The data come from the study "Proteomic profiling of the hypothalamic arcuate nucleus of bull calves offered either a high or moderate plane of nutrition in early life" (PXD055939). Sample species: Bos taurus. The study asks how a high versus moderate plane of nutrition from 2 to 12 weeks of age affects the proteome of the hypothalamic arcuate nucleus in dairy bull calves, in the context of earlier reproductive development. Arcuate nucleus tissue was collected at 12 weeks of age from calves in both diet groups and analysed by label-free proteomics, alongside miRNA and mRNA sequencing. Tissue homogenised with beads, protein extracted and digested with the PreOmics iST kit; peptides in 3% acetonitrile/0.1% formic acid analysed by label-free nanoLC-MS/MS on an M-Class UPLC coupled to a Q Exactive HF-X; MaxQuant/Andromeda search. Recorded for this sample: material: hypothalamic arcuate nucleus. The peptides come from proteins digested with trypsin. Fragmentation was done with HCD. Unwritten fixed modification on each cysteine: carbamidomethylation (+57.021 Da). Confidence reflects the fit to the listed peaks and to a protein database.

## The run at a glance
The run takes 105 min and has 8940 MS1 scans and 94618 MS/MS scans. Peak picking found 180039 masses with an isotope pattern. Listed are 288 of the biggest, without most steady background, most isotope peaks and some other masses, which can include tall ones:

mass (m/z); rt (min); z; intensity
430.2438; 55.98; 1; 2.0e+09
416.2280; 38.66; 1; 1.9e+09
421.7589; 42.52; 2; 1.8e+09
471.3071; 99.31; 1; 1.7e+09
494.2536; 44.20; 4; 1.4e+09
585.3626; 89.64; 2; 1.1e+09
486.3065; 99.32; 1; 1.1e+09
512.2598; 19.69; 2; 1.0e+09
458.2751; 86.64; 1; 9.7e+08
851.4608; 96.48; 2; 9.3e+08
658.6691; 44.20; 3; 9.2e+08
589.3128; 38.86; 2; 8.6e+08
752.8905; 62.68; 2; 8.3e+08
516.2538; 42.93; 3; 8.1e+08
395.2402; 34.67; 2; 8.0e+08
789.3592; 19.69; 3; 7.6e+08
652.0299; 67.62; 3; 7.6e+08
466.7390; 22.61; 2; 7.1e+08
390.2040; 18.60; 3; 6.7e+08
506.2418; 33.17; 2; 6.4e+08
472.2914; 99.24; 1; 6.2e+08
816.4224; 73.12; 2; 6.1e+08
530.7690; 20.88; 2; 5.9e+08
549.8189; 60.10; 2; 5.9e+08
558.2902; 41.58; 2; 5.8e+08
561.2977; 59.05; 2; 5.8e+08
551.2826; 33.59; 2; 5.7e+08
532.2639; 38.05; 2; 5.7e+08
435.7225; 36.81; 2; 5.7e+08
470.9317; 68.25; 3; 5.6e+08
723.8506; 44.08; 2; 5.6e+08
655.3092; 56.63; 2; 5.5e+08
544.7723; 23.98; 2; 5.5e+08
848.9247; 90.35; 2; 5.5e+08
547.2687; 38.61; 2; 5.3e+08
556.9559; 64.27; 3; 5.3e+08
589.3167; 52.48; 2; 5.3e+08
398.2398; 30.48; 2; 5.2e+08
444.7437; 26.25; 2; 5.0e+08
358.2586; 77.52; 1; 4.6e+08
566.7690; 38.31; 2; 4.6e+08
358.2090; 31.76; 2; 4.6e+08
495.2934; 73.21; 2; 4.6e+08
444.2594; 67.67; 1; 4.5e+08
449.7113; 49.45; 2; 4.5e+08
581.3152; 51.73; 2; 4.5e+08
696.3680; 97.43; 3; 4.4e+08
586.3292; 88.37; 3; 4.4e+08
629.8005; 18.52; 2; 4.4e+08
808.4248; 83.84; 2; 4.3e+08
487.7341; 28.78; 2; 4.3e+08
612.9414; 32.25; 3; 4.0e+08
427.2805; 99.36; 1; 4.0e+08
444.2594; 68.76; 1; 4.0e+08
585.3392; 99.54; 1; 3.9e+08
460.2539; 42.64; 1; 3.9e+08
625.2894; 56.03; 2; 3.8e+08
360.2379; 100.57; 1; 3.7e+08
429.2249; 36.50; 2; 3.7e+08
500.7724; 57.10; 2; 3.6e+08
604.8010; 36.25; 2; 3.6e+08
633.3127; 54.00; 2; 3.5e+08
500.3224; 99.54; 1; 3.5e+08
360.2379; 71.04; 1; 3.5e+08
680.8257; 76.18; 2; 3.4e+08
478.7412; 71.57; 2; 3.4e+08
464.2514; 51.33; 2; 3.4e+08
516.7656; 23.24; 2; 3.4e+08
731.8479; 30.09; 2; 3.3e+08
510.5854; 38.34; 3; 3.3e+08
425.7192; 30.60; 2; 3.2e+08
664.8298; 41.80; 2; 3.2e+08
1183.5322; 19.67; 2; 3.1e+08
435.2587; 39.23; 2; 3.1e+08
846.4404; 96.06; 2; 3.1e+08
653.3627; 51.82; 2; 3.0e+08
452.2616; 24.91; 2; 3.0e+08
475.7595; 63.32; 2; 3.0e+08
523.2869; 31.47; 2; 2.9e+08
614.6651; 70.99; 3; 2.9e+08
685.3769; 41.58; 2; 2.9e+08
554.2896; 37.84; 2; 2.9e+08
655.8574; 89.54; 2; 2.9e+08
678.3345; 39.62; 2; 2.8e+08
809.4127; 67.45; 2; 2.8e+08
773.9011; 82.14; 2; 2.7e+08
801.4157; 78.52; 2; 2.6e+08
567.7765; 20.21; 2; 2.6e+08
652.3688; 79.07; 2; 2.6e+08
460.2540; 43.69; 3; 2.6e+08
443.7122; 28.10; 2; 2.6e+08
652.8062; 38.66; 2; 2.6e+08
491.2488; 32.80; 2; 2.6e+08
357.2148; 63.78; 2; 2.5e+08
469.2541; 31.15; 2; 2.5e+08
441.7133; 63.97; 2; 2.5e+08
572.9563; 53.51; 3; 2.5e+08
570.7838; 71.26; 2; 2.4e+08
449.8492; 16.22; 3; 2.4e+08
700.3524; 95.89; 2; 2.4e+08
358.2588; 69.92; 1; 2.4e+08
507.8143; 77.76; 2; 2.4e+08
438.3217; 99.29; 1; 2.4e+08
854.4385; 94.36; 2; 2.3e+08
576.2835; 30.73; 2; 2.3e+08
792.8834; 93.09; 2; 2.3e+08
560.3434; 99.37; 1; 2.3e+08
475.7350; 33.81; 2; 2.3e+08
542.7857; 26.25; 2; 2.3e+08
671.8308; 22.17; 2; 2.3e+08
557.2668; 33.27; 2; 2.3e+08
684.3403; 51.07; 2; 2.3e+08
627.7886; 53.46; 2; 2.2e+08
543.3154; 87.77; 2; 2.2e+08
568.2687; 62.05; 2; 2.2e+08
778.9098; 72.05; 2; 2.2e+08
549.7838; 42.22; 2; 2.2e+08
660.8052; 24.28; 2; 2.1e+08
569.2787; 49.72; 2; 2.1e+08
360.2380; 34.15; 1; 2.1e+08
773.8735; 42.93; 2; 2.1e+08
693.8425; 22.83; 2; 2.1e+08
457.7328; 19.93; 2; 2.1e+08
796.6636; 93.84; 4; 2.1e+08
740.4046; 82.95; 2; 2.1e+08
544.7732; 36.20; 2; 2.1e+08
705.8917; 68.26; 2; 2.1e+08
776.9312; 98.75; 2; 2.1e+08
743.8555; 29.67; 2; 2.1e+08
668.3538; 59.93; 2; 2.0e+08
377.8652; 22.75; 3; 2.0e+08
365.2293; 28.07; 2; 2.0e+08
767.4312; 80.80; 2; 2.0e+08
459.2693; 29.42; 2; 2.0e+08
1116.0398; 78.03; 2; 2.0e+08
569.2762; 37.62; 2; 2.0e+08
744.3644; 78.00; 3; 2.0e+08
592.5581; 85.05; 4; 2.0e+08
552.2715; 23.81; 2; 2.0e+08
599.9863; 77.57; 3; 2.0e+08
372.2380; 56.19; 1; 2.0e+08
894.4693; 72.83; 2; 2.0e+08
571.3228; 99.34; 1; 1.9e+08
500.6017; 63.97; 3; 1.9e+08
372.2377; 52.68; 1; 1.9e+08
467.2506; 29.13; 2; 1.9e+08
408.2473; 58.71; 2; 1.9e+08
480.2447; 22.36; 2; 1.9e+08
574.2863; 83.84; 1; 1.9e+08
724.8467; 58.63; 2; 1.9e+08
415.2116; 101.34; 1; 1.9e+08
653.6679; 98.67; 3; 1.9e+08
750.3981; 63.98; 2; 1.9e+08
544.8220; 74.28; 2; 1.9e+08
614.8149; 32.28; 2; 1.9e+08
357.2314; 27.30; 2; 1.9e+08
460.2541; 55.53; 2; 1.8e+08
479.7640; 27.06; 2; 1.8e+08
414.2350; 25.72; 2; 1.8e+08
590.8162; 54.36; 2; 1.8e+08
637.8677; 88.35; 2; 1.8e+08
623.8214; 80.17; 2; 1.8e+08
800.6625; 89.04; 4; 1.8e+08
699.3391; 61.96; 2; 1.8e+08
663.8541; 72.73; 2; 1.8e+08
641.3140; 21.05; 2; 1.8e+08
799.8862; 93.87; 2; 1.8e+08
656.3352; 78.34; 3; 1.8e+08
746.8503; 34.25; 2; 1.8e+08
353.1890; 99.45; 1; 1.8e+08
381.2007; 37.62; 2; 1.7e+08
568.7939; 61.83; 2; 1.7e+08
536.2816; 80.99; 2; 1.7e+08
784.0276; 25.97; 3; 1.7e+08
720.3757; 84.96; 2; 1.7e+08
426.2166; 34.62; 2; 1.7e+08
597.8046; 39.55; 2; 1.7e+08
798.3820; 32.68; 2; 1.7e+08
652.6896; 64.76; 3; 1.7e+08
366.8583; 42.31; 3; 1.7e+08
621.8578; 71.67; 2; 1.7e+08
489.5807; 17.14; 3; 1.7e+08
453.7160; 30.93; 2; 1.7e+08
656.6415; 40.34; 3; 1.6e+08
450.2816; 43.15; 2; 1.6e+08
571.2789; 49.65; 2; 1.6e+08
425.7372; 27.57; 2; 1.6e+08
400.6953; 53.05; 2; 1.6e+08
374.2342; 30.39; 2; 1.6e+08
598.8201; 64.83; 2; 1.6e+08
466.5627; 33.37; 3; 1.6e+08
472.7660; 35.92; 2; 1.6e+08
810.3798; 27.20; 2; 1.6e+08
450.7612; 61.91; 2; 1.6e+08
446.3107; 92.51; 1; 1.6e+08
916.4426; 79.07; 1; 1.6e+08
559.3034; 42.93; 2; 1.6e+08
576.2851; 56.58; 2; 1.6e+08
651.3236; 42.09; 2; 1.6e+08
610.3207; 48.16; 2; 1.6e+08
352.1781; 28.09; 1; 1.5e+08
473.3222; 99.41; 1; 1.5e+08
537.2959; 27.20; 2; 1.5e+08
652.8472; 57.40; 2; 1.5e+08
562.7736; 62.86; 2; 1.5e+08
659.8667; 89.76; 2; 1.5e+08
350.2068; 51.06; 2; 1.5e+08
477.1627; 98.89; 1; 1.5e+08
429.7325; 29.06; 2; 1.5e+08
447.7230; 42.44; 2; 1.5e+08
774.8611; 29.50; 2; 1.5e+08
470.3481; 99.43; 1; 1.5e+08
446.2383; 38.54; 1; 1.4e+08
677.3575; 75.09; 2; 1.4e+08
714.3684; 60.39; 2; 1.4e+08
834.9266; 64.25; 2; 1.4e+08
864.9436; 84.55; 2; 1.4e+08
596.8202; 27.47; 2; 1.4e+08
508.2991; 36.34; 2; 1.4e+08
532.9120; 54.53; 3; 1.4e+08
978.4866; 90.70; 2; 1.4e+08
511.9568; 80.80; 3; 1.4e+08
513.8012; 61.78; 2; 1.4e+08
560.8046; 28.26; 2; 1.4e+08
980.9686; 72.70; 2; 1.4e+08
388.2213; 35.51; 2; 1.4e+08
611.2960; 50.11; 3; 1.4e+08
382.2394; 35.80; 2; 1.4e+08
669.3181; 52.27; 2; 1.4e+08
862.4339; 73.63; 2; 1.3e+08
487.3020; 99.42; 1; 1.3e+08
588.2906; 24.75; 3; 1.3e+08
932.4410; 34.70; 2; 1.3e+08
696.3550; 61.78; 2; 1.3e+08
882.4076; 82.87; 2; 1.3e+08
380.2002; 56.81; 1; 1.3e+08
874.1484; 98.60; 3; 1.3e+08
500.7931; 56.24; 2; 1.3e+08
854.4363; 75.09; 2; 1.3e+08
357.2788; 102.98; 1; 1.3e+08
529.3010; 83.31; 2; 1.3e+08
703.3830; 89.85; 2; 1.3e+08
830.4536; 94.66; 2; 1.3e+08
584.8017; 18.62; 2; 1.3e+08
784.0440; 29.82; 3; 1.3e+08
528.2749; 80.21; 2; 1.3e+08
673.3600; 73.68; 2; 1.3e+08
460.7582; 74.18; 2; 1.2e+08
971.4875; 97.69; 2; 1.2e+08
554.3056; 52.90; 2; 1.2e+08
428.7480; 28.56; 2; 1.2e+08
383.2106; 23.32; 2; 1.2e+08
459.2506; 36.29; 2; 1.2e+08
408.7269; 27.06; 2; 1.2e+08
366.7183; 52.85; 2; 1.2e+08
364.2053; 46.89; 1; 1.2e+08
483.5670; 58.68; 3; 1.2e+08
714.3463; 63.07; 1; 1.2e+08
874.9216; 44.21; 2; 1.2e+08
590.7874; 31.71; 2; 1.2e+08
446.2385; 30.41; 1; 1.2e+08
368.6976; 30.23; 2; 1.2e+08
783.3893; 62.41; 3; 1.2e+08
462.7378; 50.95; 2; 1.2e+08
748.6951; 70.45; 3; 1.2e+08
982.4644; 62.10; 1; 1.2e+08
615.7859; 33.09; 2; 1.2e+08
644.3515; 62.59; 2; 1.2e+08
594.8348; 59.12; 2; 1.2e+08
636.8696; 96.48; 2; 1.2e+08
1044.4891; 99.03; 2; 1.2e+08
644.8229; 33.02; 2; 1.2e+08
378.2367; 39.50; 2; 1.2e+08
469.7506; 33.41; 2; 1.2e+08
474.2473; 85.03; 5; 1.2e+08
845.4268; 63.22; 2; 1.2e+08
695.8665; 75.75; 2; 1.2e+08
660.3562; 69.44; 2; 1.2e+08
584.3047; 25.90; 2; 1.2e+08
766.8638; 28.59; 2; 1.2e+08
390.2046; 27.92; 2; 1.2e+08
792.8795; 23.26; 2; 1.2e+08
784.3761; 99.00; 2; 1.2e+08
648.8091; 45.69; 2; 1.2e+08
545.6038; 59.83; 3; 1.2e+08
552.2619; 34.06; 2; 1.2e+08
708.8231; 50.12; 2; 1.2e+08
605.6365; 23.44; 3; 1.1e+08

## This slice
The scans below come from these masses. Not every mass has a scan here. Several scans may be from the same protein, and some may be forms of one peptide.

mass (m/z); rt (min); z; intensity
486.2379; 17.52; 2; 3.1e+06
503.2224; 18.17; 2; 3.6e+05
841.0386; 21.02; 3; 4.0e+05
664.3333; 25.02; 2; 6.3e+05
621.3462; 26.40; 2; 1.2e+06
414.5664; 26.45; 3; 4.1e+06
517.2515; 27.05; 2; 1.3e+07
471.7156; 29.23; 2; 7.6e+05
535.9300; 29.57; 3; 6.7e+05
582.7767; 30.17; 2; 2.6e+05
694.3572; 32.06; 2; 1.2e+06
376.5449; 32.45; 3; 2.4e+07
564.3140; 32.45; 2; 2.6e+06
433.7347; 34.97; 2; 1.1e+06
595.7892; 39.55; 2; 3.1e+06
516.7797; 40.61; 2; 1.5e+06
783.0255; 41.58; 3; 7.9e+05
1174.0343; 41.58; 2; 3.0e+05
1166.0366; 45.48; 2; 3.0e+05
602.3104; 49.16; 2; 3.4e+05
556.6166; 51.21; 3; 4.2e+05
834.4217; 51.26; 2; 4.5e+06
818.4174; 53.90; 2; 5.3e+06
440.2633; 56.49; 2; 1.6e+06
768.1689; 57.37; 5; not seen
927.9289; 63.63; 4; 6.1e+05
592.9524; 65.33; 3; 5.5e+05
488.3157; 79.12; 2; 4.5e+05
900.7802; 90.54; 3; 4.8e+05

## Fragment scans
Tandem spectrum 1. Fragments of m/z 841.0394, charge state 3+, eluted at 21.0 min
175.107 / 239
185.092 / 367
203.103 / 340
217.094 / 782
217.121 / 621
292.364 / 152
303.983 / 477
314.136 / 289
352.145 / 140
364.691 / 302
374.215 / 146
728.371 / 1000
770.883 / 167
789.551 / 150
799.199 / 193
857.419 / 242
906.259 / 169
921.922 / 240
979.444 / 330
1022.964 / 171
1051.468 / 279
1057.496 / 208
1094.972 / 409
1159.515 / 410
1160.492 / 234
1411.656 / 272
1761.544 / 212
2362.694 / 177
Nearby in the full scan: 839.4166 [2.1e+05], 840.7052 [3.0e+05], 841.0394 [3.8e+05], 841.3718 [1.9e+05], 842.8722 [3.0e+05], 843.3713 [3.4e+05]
Fragment assignments: 728.371 (y7) | 1159.515 (y22^2) | 1094.972 (y21^2) | 185.092 (b2-H2O) | 203.103 (b2) | 979.444 (y18^2) | 364.691 (y7^2) | 314.136 (b3-H2O) | 1051.468 (y20^2) | 1411.656 (y13) | 857.419 (y8) | 921.922 (y17^2) | 175.107 (a2) | 1057.496 (y10) | 1022.964 (y19^2) | 374.215 (y4)
Best match: TTESGSDSESKPEQEAEPQEAAGR via the M+1 peak
Estimated confidence: fairly high

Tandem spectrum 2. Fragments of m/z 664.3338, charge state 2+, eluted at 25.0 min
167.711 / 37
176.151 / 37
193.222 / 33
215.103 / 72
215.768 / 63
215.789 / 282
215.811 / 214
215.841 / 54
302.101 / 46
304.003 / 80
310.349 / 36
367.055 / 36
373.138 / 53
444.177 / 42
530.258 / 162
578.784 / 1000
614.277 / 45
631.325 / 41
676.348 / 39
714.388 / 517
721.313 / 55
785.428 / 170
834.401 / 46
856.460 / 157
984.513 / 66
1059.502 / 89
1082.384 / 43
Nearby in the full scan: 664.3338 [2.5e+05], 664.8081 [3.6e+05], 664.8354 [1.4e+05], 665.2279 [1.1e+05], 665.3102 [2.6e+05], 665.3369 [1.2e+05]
Fragment assignments: 714.388 (y8) | 785.428 (y9) | 856.460 (y10) | 215.103 (b2) | 984.513 (y12) | 302.101 (int. DEG) | 614.277 (b7)
Best match: VDEGAAAPVSGGAAR
Estimated confidence: fairly high

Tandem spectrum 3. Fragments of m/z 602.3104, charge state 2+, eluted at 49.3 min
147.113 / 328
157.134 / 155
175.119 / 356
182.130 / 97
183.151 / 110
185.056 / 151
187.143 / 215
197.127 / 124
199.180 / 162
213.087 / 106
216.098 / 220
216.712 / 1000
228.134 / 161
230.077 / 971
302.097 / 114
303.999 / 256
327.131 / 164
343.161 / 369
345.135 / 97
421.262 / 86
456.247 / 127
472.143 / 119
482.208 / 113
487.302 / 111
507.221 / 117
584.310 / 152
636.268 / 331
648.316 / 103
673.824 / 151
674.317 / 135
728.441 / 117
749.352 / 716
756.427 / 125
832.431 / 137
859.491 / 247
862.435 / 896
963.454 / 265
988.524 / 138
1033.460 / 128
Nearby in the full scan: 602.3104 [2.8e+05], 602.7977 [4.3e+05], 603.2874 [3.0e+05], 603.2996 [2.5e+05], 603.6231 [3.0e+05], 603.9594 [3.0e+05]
Fragment assignments: 175.119 (y1) | 859.491 (y7) | 216.098 (b2) | 327.131 (b3-H2O) | 988.524 (y8) | 728.441 (y6) | 487.302 (y4)
Best match: NTEMQLQAIR
Estimated confidence: high
Looks chimeric with: DNILIECEAK (2+, m/z 602.80): 147.113 (y1) | 230.077 (b2) | 343.161 (b3) | 456.247 (b4) | 507.221 (y4) | 636.268 (y5) | 749.352 (y6) | 862.435 (y7)

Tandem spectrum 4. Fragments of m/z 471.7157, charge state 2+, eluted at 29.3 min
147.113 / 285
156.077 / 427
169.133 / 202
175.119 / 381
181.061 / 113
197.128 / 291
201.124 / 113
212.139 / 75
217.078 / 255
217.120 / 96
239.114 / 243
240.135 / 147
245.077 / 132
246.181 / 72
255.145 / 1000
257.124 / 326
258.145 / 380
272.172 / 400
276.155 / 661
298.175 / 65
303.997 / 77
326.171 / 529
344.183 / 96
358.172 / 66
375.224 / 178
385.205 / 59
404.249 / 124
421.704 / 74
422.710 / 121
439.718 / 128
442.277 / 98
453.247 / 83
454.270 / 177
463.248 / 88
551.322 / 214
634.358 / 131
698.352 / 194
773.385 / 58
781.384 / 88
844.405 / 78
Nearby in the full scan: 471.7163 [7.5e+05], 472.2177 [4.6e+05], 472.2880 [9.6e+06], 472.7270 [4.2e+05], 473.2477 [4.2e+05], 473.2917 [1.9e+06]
Fragment assignments: 147.113 (y1) | 217.078 (a2) | 551.322 (y5) | 698.352 (y6) | 245.077 (b2) | 634.358 (y6-CH4SO) | 439.718 (precursor-CH4SO^2) | 404.249 (y4) | 246.181 (y2)
Best match: DEM(ox)FGTVK
Estimated confidence: high

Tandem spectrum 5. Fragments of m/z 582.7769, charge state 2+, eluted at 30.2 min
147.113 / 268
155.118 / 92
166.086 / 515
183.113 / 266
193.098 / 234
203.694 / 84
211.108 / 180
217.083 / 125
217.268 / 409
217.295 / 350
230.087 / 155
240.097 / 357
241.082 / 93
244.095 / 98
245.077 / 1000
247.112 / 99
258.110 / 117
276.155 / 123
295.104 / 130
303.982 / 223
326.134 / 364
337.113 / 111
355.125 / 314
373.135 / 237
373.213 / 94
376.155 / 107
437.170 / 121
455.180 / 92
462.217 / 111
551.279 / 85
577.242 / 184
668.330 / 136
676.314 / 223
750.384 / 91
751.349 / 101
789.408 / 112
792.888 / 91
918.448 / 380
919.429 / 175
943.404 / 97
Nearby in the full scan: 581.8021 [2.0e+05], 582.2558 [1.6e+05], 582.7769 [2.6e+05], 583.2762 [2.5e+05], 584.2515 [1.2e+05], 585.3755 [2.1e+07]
Fragment assignments: 918.448 (y8) | 147.113 (y1) | 183.113 (b2-CH4SO) | 676.314 (y6) | 577.242 (y5) | 276.155 (y2) | 789.408 (y7) | 462.217 (y4) | 376.155 (b3) | 247.112 (b2)
Best match: VM(ox)EIVDADEK
Estimated confidence: high

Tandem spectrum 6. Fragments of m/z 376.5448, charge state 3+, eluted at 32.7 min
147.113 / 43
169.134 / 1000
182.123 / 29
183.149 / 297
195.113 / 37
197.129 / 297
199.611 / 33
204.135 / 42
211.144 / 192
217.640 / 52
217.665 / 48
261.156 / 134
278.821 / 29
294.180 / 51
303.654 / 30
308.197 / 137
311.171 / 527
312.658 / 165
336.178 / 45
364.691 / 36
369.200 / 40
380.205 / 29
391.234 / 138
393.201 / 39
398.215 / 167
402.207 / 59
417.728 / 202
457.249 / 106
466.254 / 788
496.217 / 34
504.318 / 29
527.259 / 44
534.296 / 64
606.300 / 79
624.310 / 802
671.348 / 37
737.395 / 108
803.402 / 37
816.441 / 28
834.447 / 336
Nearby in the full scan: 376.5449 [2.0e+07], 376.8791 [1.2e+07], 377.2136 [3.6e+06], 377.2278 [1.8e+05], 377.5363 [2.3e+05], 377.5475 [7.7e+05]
Fragment assignments: 169.134 (a2) | 624.310 (y6) | 466.254 (y9^2) | 311.171 (y9^3) | 834.447 (y8) | 183.149 (int. PL-CO) | 197.129 (b2) | 417.728 (y8^2) | 211.144 (int. PL) | 398.215 (y4) | 312.658 (y6^2) | 391.234 (b4) | 308.197 (int. PPL) | 261.156 (y3) | 737.395 (y7) | 457.249 (y9-H2O^2) | 606.300 (y6-H2O) | 534.296 (int. PPLPE) | 294.180 (b3) | 527.259 (y5) | 147.113 (y1) | 204.135 (y2) | 369.200 (y7^2) | 671.348 (int. PPLPEH) | 195.113 (int. PP) | 199.611 (y4^2) | 303.654 (y6-H2O^2) | 504.318 (b5) | 278.821 (y8^3) | 380.205 (y4-H2O) | 816.441 (y8-H2O)
Best match: PVPPLPEHGGK
Estimated confidence: high

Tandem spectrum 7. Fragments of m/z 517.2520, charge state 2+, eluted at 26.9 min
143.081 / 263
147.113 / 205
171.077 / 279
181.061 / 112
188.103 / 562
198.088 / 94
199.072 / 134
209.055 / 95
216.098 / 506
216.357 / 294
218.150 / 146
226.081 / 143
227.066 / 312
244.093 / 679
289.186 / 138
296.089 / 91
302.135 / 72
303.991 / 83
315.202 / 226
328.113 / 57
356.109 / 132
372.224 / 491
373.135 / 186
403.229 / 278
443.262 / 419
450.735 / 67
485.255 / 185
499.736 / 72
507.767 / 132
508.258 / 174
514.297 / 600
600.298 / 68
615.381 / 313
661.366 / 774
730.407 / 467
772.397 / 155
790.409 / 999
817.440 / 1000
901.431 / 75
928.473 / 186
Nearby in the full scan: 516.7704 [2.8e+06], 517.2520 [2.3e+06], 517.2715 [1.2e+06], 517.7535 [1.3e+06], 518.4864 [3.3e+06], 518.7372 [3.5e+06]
Fragment assignments: 790.409 (y8) | 661.366 (y7) | 244.093 (b2) | 514.297 (y6) | 216.098 (a2) | 372.224 (y4) | 443.262 (y5) | 227.066 (b2-NH3) | 143.081 (int. AA) | 315.202 (y3) | 147.113 (y1) | 373.135 (b3) | 772.397 (y8-H2O) | 218.150 (y2) | 226.081 (b2-H2O) | 356.109 (b3-NH3) | 450.735 (y9-H2O^2)
Best match: DQEFAAGPAK
Estimated confidence: high
Looks chimeric with: NTSDVINAAK (2+, m/z 516.77): 289.186 (y3) | 403.229 (y4) | 615.381 (y6) | 730.407 (y7) | 817.440 (y8)

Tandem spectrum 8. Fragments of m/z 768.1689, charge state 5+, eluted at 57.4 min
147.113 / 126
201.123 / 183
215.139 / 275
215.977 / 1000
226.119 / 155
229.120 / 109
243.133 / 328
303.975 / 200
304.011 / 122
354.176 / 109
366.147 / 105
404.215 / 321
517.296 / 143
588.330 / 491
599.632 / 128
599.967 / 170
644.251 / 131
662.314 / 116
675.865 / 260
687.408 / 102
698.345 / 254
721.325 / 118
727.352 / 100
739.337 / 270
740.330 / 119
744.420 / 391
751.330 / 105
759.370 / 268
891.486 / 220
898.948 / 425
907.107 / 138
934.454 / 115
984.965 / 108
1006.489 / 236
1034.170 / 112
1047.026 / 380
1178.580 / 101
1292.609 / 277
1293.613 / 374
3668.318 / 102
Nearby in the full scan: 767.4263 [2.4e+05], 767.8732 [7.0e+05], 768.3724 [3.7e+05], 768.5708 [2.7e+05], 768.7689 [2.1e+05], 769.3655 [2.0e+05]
Fragment assignments: 898.948 (y16^2) | 1047.026 (y19^2) | 739.337 (b8) | 698.345 (y19^3) | 599.967 (y16^3 iso1) | 226.119 (int. PGA) | 599.632 (y16^3) | 147.113 (y1) | 721.325 (b8-H2O) | 934.454 (y17^2) | 354.176 (int. QPQ) | 687.408 (y6)
Best match: EGAQPGAQPGPEPAAEEQPQAPEQFEEAAAHSTPVRK
Estimated confidence: low
Looks chimeric with: IEDGNDFGVAIQEK (2+, m/z 767.87): 243.133 (b2) | 404.215 (y3) | 517.296 (y4) | 588.330 (y5) | 644.251 (b6) | 744.420 (y7) | 891.486 (y8) | 1292.609 (y12)

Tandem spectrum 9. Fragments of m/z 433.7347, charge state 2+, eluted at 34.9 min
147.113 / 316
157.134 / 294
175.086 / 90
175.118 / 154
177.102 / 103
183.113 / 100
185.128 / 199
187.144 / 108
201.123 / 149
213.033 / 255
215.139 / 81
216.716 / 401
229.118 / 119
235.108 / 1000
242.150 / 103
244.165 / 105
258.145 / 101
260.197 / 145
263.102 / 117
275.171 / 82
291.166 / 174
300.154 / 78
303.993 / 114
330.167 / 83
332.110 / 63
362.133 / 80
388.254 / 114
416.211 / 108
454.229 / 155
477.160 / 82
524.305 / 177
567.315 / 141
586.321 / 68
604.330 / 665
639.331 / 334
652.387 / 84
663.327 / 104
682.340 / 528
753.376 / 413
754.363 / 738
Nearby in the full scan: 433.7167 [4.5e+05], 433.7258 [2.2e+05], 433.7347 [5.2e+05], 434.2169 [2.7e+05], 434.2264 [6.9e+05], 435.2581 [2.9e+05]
Fragment assignments: 682.340 (y6) | 753.376 (y7) | 147.113 (y1) | 157.134 (a2) | 185.128 (b2) | 291.166 (y3) | 454.229 (y4) | 567.315 (y5) | 300.154 (b3)
Best match: LADLYGSK
Estimated confidence: high

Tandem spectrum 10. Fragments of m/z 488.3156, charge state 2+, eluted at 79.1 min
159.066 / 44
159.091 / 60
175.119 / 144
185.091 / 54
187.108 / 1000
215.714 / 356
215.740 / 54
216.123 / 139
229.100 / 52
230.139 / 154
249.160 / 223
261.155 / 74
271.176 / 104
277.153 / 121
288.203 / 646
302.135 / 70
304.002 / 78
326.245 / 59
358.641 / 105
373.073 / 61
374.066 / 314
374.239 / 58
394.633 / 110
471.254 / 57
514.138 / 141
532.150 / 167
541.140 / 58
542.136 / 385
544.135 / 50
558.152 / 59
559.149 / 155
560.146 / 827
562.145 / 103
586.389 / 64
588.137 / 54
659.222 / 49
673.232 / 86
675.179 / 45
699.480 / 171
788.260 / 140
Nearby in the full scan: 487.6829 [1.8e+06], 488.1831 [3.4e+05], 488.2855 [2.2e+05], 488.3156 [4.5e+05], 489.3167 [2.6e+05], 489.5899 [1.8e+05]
Fragment assignments: 249.160 (a2) | 699.480 (y6) | 277.153 (b2) | 261.155 (y2) | 586.389 (y5) | 374.239 (y3)
Best match: YLIVLINK
Estimated confidence: fairly high

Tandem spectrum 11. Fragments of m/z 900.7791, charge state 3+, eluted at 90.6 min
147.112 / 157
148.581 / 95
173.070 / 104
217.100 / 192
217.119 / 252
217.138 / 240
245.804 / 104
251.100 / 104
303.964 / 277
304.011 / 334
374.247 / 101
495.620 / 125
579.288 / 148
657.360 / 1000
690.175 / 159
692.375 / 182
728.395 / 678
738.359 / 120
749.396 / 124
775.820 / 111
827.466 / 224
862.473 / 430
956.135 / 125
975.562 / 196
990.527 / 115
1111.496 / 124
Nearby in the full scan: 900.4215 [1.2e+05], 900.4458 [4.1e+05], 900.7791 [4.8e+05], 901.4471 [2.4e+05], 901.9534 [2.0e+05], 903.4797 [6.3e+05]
Fragment assignments: 657.360 (y6) | 728.395 (y7) | 862.473 (b8) | 827.466 (y8) | 975.562 (b9) | 692.375 (b6) | 147.112 (y1) | 579.288 (b5) | 749.396 (b7) | 738.359 (b14-NH3^2) | 990.527 (y9) | 374.247 (y3)
Best match: HNVEVLGILSDDAETDYVAPGENLK via the M+2 peak
Estimated confidence: fairly high

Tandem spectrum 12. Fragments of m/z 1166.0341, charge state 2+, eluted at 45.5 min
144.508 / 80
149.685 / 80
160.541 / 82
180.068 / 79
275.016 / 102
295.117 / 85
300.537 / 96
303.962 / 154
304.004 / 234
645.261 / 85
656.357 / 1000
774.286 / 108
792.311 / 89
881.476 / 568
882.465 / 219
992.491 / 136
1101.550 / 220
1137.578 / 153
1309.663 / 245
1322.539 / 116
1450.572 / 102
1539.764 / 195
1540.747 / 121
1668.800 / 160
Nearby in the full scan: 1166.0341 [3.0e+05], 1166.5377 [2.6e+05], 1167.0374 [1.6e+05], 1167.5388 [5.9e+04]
Fragment assignments: 656.357 (y6) | 881.476 (y8) | 1309.663 (y12) | 1539.764 (y14) | 1668.800 (y15) | 1137.578 (y10) | 992.491 (y18^2) | 1322.539 (b12) | 774.286 (b7-H2O) | 1450.572 (b13) | 792.311 (b7) | 645.261 (b6-H2O)
Best match: MESSDIETETAQQPQPPSVEK
Estimated confidence: fairly high

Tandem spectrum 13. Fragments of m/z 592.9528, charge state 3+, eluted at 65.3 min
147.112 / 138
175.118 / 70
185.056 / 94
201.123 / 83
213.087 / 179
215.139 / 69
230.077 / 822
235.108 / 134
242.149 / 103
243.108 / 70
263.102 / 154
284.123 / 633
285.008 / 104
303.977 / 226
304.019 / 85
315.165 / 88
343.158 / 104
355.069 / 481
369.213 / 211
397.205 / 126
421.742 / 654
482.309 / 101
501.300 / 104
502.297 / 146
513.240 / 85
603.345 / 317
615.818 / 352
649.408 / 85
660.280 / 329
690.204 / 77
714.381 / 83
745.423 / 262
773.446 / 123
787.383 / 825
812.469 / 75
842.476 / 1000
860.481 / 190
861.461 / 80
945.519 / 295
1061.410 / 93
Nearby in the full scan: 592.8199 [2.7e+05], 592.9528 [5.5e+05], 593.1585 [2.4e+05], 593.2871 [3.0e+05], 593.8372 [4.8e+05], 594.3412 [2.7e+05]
Fragment assignments: 842.476 (y9-H2O) | 421.742 (y9-H2O^2) | 660.280 (b5) | 603.345 (y6) | 860.481 (y9) | 502.297 (y5) | 147.112 (y1) | 773.446 (y8) | 1061.410 (b9) | 513.240 (b4) | 201.123 (a2) | 243.108 (int. GAN)
Best match: DIHFM(ox)PCSGLTGANLK
Estimated confidence: low
Alternative assignments: DIHFM(ox)PCSGLTGANIK, low
Leucine and isoleucine cannot be told apart here.

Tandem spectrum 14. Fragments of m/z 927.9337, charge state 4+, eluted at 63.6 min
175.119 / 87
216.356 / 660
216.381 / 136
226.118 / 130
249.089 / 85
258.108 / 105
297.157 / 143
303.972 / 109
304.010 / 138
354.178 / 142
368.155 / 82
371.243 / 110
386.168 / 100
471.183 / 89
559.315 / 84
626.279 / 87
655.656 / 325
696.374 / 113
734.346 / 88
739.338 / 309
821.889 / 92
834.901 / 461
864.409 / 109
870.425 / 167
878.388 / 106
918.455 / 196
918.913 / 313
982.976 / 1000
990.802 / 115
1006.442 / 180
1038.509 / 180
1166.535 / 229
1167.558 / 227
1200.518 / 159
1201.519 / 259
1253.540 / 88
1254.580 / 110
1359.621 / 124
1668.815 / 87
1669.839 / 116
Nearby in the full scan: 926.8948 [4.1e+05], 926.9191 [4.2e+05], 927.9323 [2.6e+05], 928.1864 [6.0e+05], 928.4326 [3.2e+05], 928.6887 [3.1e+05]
Fragment assignments: 982.976 (y18^2) | 834.901 (y15^2) | 655.656 (y18^3) | 739.338 (b8) | 1167.558 (y11) | 1038.509 (y19-NH3^2) | 870.425 (y16^2) | 297.157 (int. AQP) | 354.178 (int. QPQ) | 226.118 (int. QP) | 990.802 (y28^3) | 696.374 (y6) | 371.243 (y3) | 258.108 (b3) | 386.168 (b4) | 175.119 (y1) | 1668.815 (y15) | 626.279 (int. PAAEEQ) | 559.315 (y5) | 368.155 (b4-H2O)
Best match: EGAQPGAQPGPEPAAEEQPQAPEQFEEAAAHSTPVR
Estimated confidence: fairly high

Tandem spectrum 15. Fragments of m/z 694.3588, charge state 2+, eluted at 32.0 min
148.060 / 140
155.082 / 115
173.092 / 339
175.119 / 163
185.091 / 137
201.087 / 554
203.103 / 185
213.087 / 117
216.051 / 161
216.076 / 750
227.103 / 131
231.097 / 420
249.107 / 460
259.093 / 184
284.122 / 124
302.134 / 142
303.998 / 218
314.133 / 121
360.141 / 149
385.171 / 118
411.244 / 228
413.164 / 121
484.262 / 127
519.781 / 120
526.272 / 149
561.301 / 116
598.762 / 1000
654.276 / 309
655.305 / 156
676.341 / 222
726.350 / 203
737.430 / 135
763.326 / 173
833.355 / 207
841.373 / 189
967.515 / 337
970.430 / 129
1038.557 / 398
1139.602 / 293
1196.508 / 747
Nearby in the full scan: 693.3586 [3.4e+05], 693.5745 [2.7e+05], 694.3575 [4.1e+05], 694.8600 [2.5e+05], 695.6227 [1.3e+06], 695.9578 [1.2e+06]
Fragment assignments: 249.107 (y2) | 231.097 (y2-H2O) | 1038.557 (b10) | 967.515 (b9) | 1139.602 (b11) | 833.355 (y8-H2O) | 360.141 (int. ETE) | 302.134 (int. AET) | 148.060 (y1) | 737.430 (b7) | 484.262 (b9^2) | 284.122 (int. AET-H2O) | 519.781 (b10^2) | 561.301 (b11-H2O^2)
Best match: IIRGPAETEATTE
Estimated confidence: fairly high

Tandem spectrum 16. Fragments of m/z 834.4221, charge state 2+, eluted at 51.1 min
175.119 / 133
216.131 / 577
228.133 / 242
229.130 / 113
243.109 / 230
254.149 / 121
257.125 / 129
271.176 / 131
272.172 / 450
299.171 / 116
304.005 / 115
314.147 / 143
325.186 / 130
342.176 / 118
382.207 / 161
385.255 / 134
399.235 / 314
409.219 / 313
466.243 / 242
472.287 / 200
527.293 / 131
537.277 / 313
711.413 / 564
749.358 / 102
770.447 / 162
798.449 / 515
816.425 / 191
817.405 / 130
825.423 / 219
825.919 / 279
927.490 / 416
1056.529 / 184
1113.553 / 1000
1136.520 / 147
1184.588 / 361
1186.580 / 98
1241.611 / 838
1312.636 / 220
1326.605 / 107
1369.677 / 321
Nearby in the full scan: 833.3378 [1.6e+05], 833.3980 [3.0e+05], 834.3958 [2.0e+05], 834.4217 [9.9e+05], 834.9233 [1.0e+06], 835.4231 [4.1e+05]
Fragment assignments: 1113.553 (y11) | 1241.611 (y13) | 711.413 (y7) | 798.449 (y8) | 272.172 (y2) | 927.490 (y9) | 1184.588 (y12) | 1369.677 (y15) | 409.219 (b6-H2O) | 537.277 (b8-H2O) | 825.919 (precursor-H2O^2 iso1) | 228.133 (b3) | 466.243 (b7-H2O) | 1312.636 (y14) | 825.423 (precursor-H2O^2) | 472.287 (y4) | 1056.529 (y10) | 385.255 (y3) | 175.119 (y1) | 271.176 (a4) | 257.125 (int. GAGA) | 299.171 (b4)
Best match: GLGAGAGAGEESPAASLPR
Estimated confidence: high

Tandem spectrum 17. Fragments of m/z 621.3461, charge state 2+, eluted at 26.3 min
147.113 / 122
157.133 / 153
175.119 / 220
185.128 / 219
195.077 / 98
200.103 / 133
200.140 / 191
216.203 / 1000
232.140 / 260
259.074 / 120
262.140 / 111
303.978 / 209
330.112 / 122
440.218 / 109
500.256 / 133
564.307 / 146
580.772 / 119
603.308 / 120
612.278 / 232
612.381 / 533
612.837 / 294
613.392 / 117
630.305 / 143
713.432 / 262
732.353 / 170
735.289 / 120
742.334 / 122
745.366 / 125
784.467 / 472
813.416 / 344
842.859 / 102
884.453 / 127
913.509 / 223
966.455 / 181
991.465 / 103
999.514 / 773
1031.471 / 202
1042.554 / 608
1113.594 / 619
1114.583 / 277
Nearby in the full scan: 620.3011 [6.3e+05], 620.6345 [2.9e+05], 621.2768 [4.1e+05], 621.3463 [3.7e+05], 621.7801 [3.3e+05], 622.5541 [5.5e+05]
Fragment assignments: 1113.594 (y11) | 1042.554 (y10) | 612.381 (y6) | 784.467 (y8) | 612.837 (precursor-NH3^2) | 713.432 (y7) | 913.509 (y9) | 175.119 (y1) | 200.140 (b2) | 630.305 (b6) | 440.218 (b4-H2O)
Best match: KAEEATPVAAVR
Estimated confidence: high

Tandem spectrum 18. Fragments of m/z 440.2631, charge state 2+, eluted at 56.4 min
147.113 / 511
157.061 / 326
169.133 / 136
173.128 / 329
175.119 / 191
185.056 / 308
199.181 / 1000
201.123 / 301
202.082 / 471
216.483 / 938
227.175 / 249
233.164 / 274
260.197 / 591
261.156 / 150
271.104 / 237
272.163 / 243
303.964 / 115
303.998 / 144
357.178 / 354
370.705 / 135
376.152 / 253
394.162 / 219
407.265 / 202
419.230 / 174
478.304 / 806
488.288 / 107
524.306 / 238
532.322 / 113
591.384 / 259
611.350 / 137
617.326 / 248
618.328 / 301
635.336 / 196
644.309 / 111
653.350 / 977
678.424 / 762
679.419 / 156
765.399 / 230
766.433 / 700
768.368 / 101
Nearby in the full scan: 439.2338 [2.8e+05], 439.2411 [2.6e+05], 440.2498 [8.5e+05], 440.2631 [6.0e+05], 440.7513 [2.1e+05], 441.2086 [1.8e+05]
Fragment assignments: 199.181 (a2) | 653.350 (y5) | 766.433 (y6) | 260.197 (y2) | 147.113 (y1) | 376.152 (int. ETY-H2O) | 227.175 (b2) | 524.306 (y4) | 394.162 (int. ETY) | 635.336 (y5-H2O)
Best match: LLETYLK
Estimated confidence: high

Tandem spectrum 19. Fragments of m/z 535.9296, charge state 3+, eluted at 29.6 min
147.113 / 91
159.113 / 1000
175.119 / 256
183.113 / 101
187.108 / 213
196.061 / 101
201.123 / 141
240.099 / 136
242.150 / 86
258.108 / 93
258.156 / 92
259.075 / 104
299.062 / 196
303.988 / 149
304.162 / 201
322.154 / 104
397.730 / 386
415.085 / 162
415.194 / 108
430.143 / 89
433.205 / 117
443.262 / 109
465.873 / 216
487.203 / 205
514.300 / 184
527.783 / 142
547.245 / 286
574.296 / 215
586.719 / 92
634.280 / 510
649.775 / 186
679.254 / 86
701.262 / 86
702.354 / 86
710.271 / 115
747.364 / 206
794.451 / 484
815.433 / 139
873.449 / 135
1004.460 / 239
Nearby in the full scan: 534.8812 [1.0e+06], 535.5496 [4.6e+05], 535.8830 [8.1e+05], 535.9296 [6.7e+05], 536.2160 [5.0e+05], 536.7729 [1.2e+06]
Compared with scan 7, this peptide measures about 572.28 Da heavier. The peaks in common include that scan's y1, y5 and y6.
Fragment assignments: 514.300 (y6) | 201.123 (a2) | 443.262 (y5) | 147.113 (y1)
Best match: EVTDKDQEFAAGPAK
Estimated confidence: low

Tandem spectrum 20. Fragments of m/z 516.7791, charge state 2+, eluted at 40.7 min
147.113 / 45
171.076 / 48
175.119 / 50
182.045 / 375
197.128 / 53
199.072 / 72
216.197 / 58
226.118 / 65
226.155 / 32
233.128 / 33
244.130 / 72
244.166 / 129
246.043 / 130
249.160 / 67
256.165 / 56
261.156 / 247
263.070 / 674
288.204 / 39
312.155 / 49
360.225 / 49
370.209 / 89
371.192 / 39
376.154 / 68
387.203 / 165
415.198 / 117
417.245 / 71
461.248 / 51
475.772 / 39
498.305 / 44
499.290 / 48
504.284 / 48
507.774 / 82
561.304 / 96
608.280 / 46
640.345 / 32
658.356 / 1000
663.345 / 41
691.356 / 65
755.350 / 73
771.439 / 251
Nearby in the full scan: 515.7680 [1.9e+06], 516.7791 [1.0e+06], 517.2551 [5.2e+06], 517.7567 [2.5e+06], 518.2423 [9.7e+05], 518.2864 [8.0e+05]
Fragment assignments: 387.203 (y6-H2O^2) | 370.209 (b3) | 507.774 (precursor-H2O^2) | 175.119 (y1) | 499.290 (y4-NH3) | 498.305 (y4-H2O) | 663.345 (y5) | 288.204 (y2)
Best match: QLQM(ox)DIIR
Estimated confidence: fairly high
Looks chimeric with: DM(ox)LPGPYPK (2+, m/z 517.25): 147.113 (y1) | 244.166 (y2) | 263.070 (b2) | 376.154 (b3) | 504.284 (y4) | 561.304 (y5) | 658.356 (y6) | 771.439 (y7)

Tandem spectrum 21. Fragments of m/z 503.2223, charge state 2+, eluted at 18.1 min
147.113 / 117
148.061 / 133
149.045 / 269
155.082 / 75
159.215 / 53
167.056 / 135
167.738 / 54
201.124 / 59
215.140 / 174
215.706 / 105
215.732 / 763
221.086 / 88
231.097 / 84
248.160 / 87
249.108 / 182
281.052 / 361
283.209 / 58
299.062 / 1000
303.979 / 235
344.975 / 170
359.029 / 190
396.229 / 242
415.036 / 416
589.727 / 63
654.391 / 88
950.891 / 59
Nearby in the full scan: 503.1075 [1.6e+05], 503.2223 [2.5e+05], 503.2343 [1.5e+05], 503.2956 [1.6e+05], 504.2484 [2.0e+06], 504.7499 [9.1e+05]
Fragment assignments: 249.108 (y2) | 148.061 (y1) | 231.097 (y2-H2O) | 155.082 (b2)
Best match: GPAETEATTE
Estimated confidence: fairly high

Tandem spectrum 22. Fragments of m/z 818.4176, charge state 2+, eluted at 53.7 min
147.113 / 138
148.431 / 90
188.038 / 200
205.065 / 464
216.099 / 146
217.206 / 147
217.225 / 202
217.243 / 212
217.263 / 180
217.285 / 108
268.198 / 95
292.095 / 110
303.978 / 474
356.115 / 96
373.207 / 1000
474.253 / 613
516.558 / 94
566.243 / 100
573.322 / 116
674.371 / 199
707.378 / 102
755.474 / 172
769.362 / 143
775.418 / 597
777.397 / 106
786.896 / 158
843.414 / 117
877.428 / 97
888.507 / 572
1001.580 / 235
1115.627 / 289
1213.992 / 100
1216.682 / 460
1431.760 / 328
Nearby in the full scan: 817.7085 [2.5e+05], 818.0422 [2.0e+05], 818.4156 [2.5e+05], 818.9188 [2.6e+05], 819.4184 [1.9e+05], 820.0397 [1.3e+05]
Fragment assignments: 373.207 (y3) | 474.253 (y4) | 775.418 (y7) | 888.507 (y8) | 205.065 (b2) | 1216.682 (y11) | 1431.760 (y13) | 1115.627 (y10) | 1001.580 (y9) | 674.371 (y6) | 216.099 (int. SQ) | 147.113 (y1) | 843.414 (b8-H2O) | 573.322 (y5) | 292.095 (b3) | 707.378 (y13-H2O^2)
Best match: GM(ox)SQTNLITTVTPEK
Estimated confidence: high

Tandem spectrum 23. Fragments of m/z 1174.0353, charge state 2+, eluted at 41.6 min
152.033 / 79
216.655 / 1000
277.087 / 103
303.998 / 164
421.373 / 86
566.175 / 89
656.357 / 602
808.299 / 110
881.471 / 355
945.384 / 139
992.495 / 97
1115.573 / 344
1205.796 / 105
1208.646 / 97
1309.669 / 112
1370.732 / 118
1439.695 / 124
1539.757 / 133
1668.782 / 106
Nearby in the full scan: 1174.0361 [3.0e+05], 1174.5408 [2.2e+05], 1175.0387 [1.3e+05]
Compared with scan 12, the neutral mass is about 16.00 Da heavier. The peaks in common include that scan's y6, y8, y12, y14 and y15. Shifted by that mass: that scan's b7 to 808.299.
Fragment assignments: 656.357 (y6) | 881.471 (y8) | 1539.757 (y14) | 1309.669 (y12) | 808.299 (b7) | 1668.782 (y15) | 277.087 (b2) | 566.175 (b5)
Best match: M(ox)ESSDIETETAQQPQPPSVEK
Estimated confidence: fairly high

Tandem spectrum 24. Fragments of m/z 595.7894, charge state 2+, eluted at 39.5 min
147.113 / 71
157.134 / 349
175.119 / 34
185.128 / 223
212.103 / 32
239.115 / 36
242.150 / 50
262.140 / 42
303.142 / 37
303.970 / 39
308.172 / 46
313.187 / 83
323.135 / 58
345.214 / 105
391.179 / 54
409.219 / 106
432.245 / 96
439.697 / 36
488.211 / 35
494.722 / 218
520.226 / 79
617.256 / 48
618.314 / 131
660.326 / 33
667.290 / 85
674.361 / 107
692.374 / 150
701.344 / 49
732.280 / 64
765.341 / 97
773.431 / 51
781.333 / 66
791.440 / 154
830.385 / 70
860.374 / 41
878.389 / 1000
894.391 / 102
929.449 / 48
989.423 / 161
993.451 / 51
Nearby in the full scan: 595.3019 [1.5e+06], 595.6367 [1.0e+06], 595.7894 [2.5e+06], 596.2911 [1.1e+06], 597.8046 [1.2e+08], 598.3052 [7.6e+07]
Fragment assignments: 878.389 (y7) | 157.134 (a2) | 185.128 (b2) | 494.722 (y8-H2O^2) | 989.423 (y8-NH3) | 667.290 (y5) | 313.187 (b3) | 520.226 (y4) | 147.113 (y1) | 781.333 (y6) | 732.280 (int. PNFEED) | 391.179 (y3) | 242.150 (int. LQ) | 929.449 (b8) | 617.256 (int. PNFEE) | 262.140 (y2) | 860.374 (y7-H2O) | 439.697 (y7^2) | 488.211 (int. PNFE) | 212.103 (int. PN)
Best match: ALQPNFEEDK
Estimated confidence: high

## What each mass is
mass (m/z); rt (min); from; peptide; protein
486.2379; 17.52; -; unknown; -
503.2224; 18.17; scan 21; GPAETEATTE; TWF1
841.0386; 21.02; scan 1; TTESGSDSESKPEQEAEPQEAAGR via the M+1 peak; EPB41L3
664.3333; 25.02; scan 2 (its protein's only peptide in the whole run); VDEGAAAPVSGGAAR; BLTP3A (rests on one peptide)
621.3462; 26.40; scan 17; KAEEATPVAAVR; EPB41L3
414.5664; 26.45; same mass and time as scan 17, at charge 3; KAEEATPVAAVR; EPB41L3
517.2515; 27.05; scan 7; DQEFAAGPAK; EPB41L3
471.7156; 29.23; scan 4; DEM(ox)FGTVK; TWF1
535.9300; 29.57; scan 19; EVTDKDQEFAAGPAK (uncertain); EPB41L3, if the peptide is right
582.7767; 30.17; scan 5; VM(ox)EIVDADEK; SUPT16H
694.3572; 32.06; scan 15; IIRGPAETEATTE; TWF1
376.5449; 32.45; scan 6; PVPPLPEHGGK; ATP5PB
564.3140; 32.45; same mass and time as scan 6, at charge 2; PVPPLPEHGGK; ATP5PB
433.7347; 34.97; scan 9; LADLYGSK; CDH11
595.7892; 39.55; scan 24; ALQPNFEEDK; PTGDS
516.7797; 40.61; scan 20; QLQM(ox)DIIR; TWF1
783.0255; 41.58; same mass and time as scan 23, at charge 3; M(ox)ESSDIETETAQQPQPPSVEK; EPB41L3
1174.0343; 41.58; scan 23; M(ox)ESSDIETETAQQPQPPSVEK; EPB41L3
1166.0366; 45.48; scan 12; MESSDIETETAQQPQPPSVEK; EPB41L3
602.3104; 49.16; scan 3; NTEMQLQAIR; CFAP36
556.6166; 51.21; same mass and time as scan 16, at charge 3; GLGAGAGAGEESPAASLPR; PGRMC2
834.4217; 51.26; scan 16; GLGAGAGAGEESPAASLPR; PGRMC2
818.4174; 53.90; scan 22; GM(ox)SQTNLITTVTPEK; EPB41L3
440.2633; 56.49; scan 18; LLETYLK; CFAP36
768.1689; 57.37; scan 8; EGAQPGAQPGPEPAAEEQPQAPEQFEEAAAHSTPVRK (uncertain); EPB41L3, if the peptide is right
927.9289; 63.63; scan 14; EGAQPGAQPGPEPAAEEQPQAPEQFEEAAAHSTPVR; EPB41L3
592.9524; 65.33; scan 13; DIHFM(ox)PCSGLTGANLK (I or L uncertain); GSPT1
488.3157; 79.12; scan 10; YLIVLINK; a variant or close relative of GSPT1
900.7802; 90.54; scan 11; HNVEVLGILSDDAETDYVAPGENLK via the M+2 peak; a variant or close relative of GSPT1

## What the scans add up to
- Scans 1, 7, 12, 14, 17, 22 and 23: 6 peptides of Protein 4.1 (EPB41L3, A0AAA9SIM5). These scans cover residues 2-61, 68-77, 478-492, 507-518 and 632-652 of its 894 residues. Scans 8 and 19 may belong here too.
- Scans 3 and 18: 2 peptides of Cilia- and flagella-associated protein 36 (CFAP36, Q3ZC62). These scans cover residues 64-70 and 117-126 of its 313 residues.
- Scans 4, 15, 20 and 21: 4 peptides of Twinfilin-1 (TWF1, Q56JV6). These scans cover residues 119-126, 286-293 and 338-350 of its 350 residues.
- Scans 10, 11 and 13: 3 peptides of GSPT1 protein (GSPT1, A7YWL9) or of its close relatives.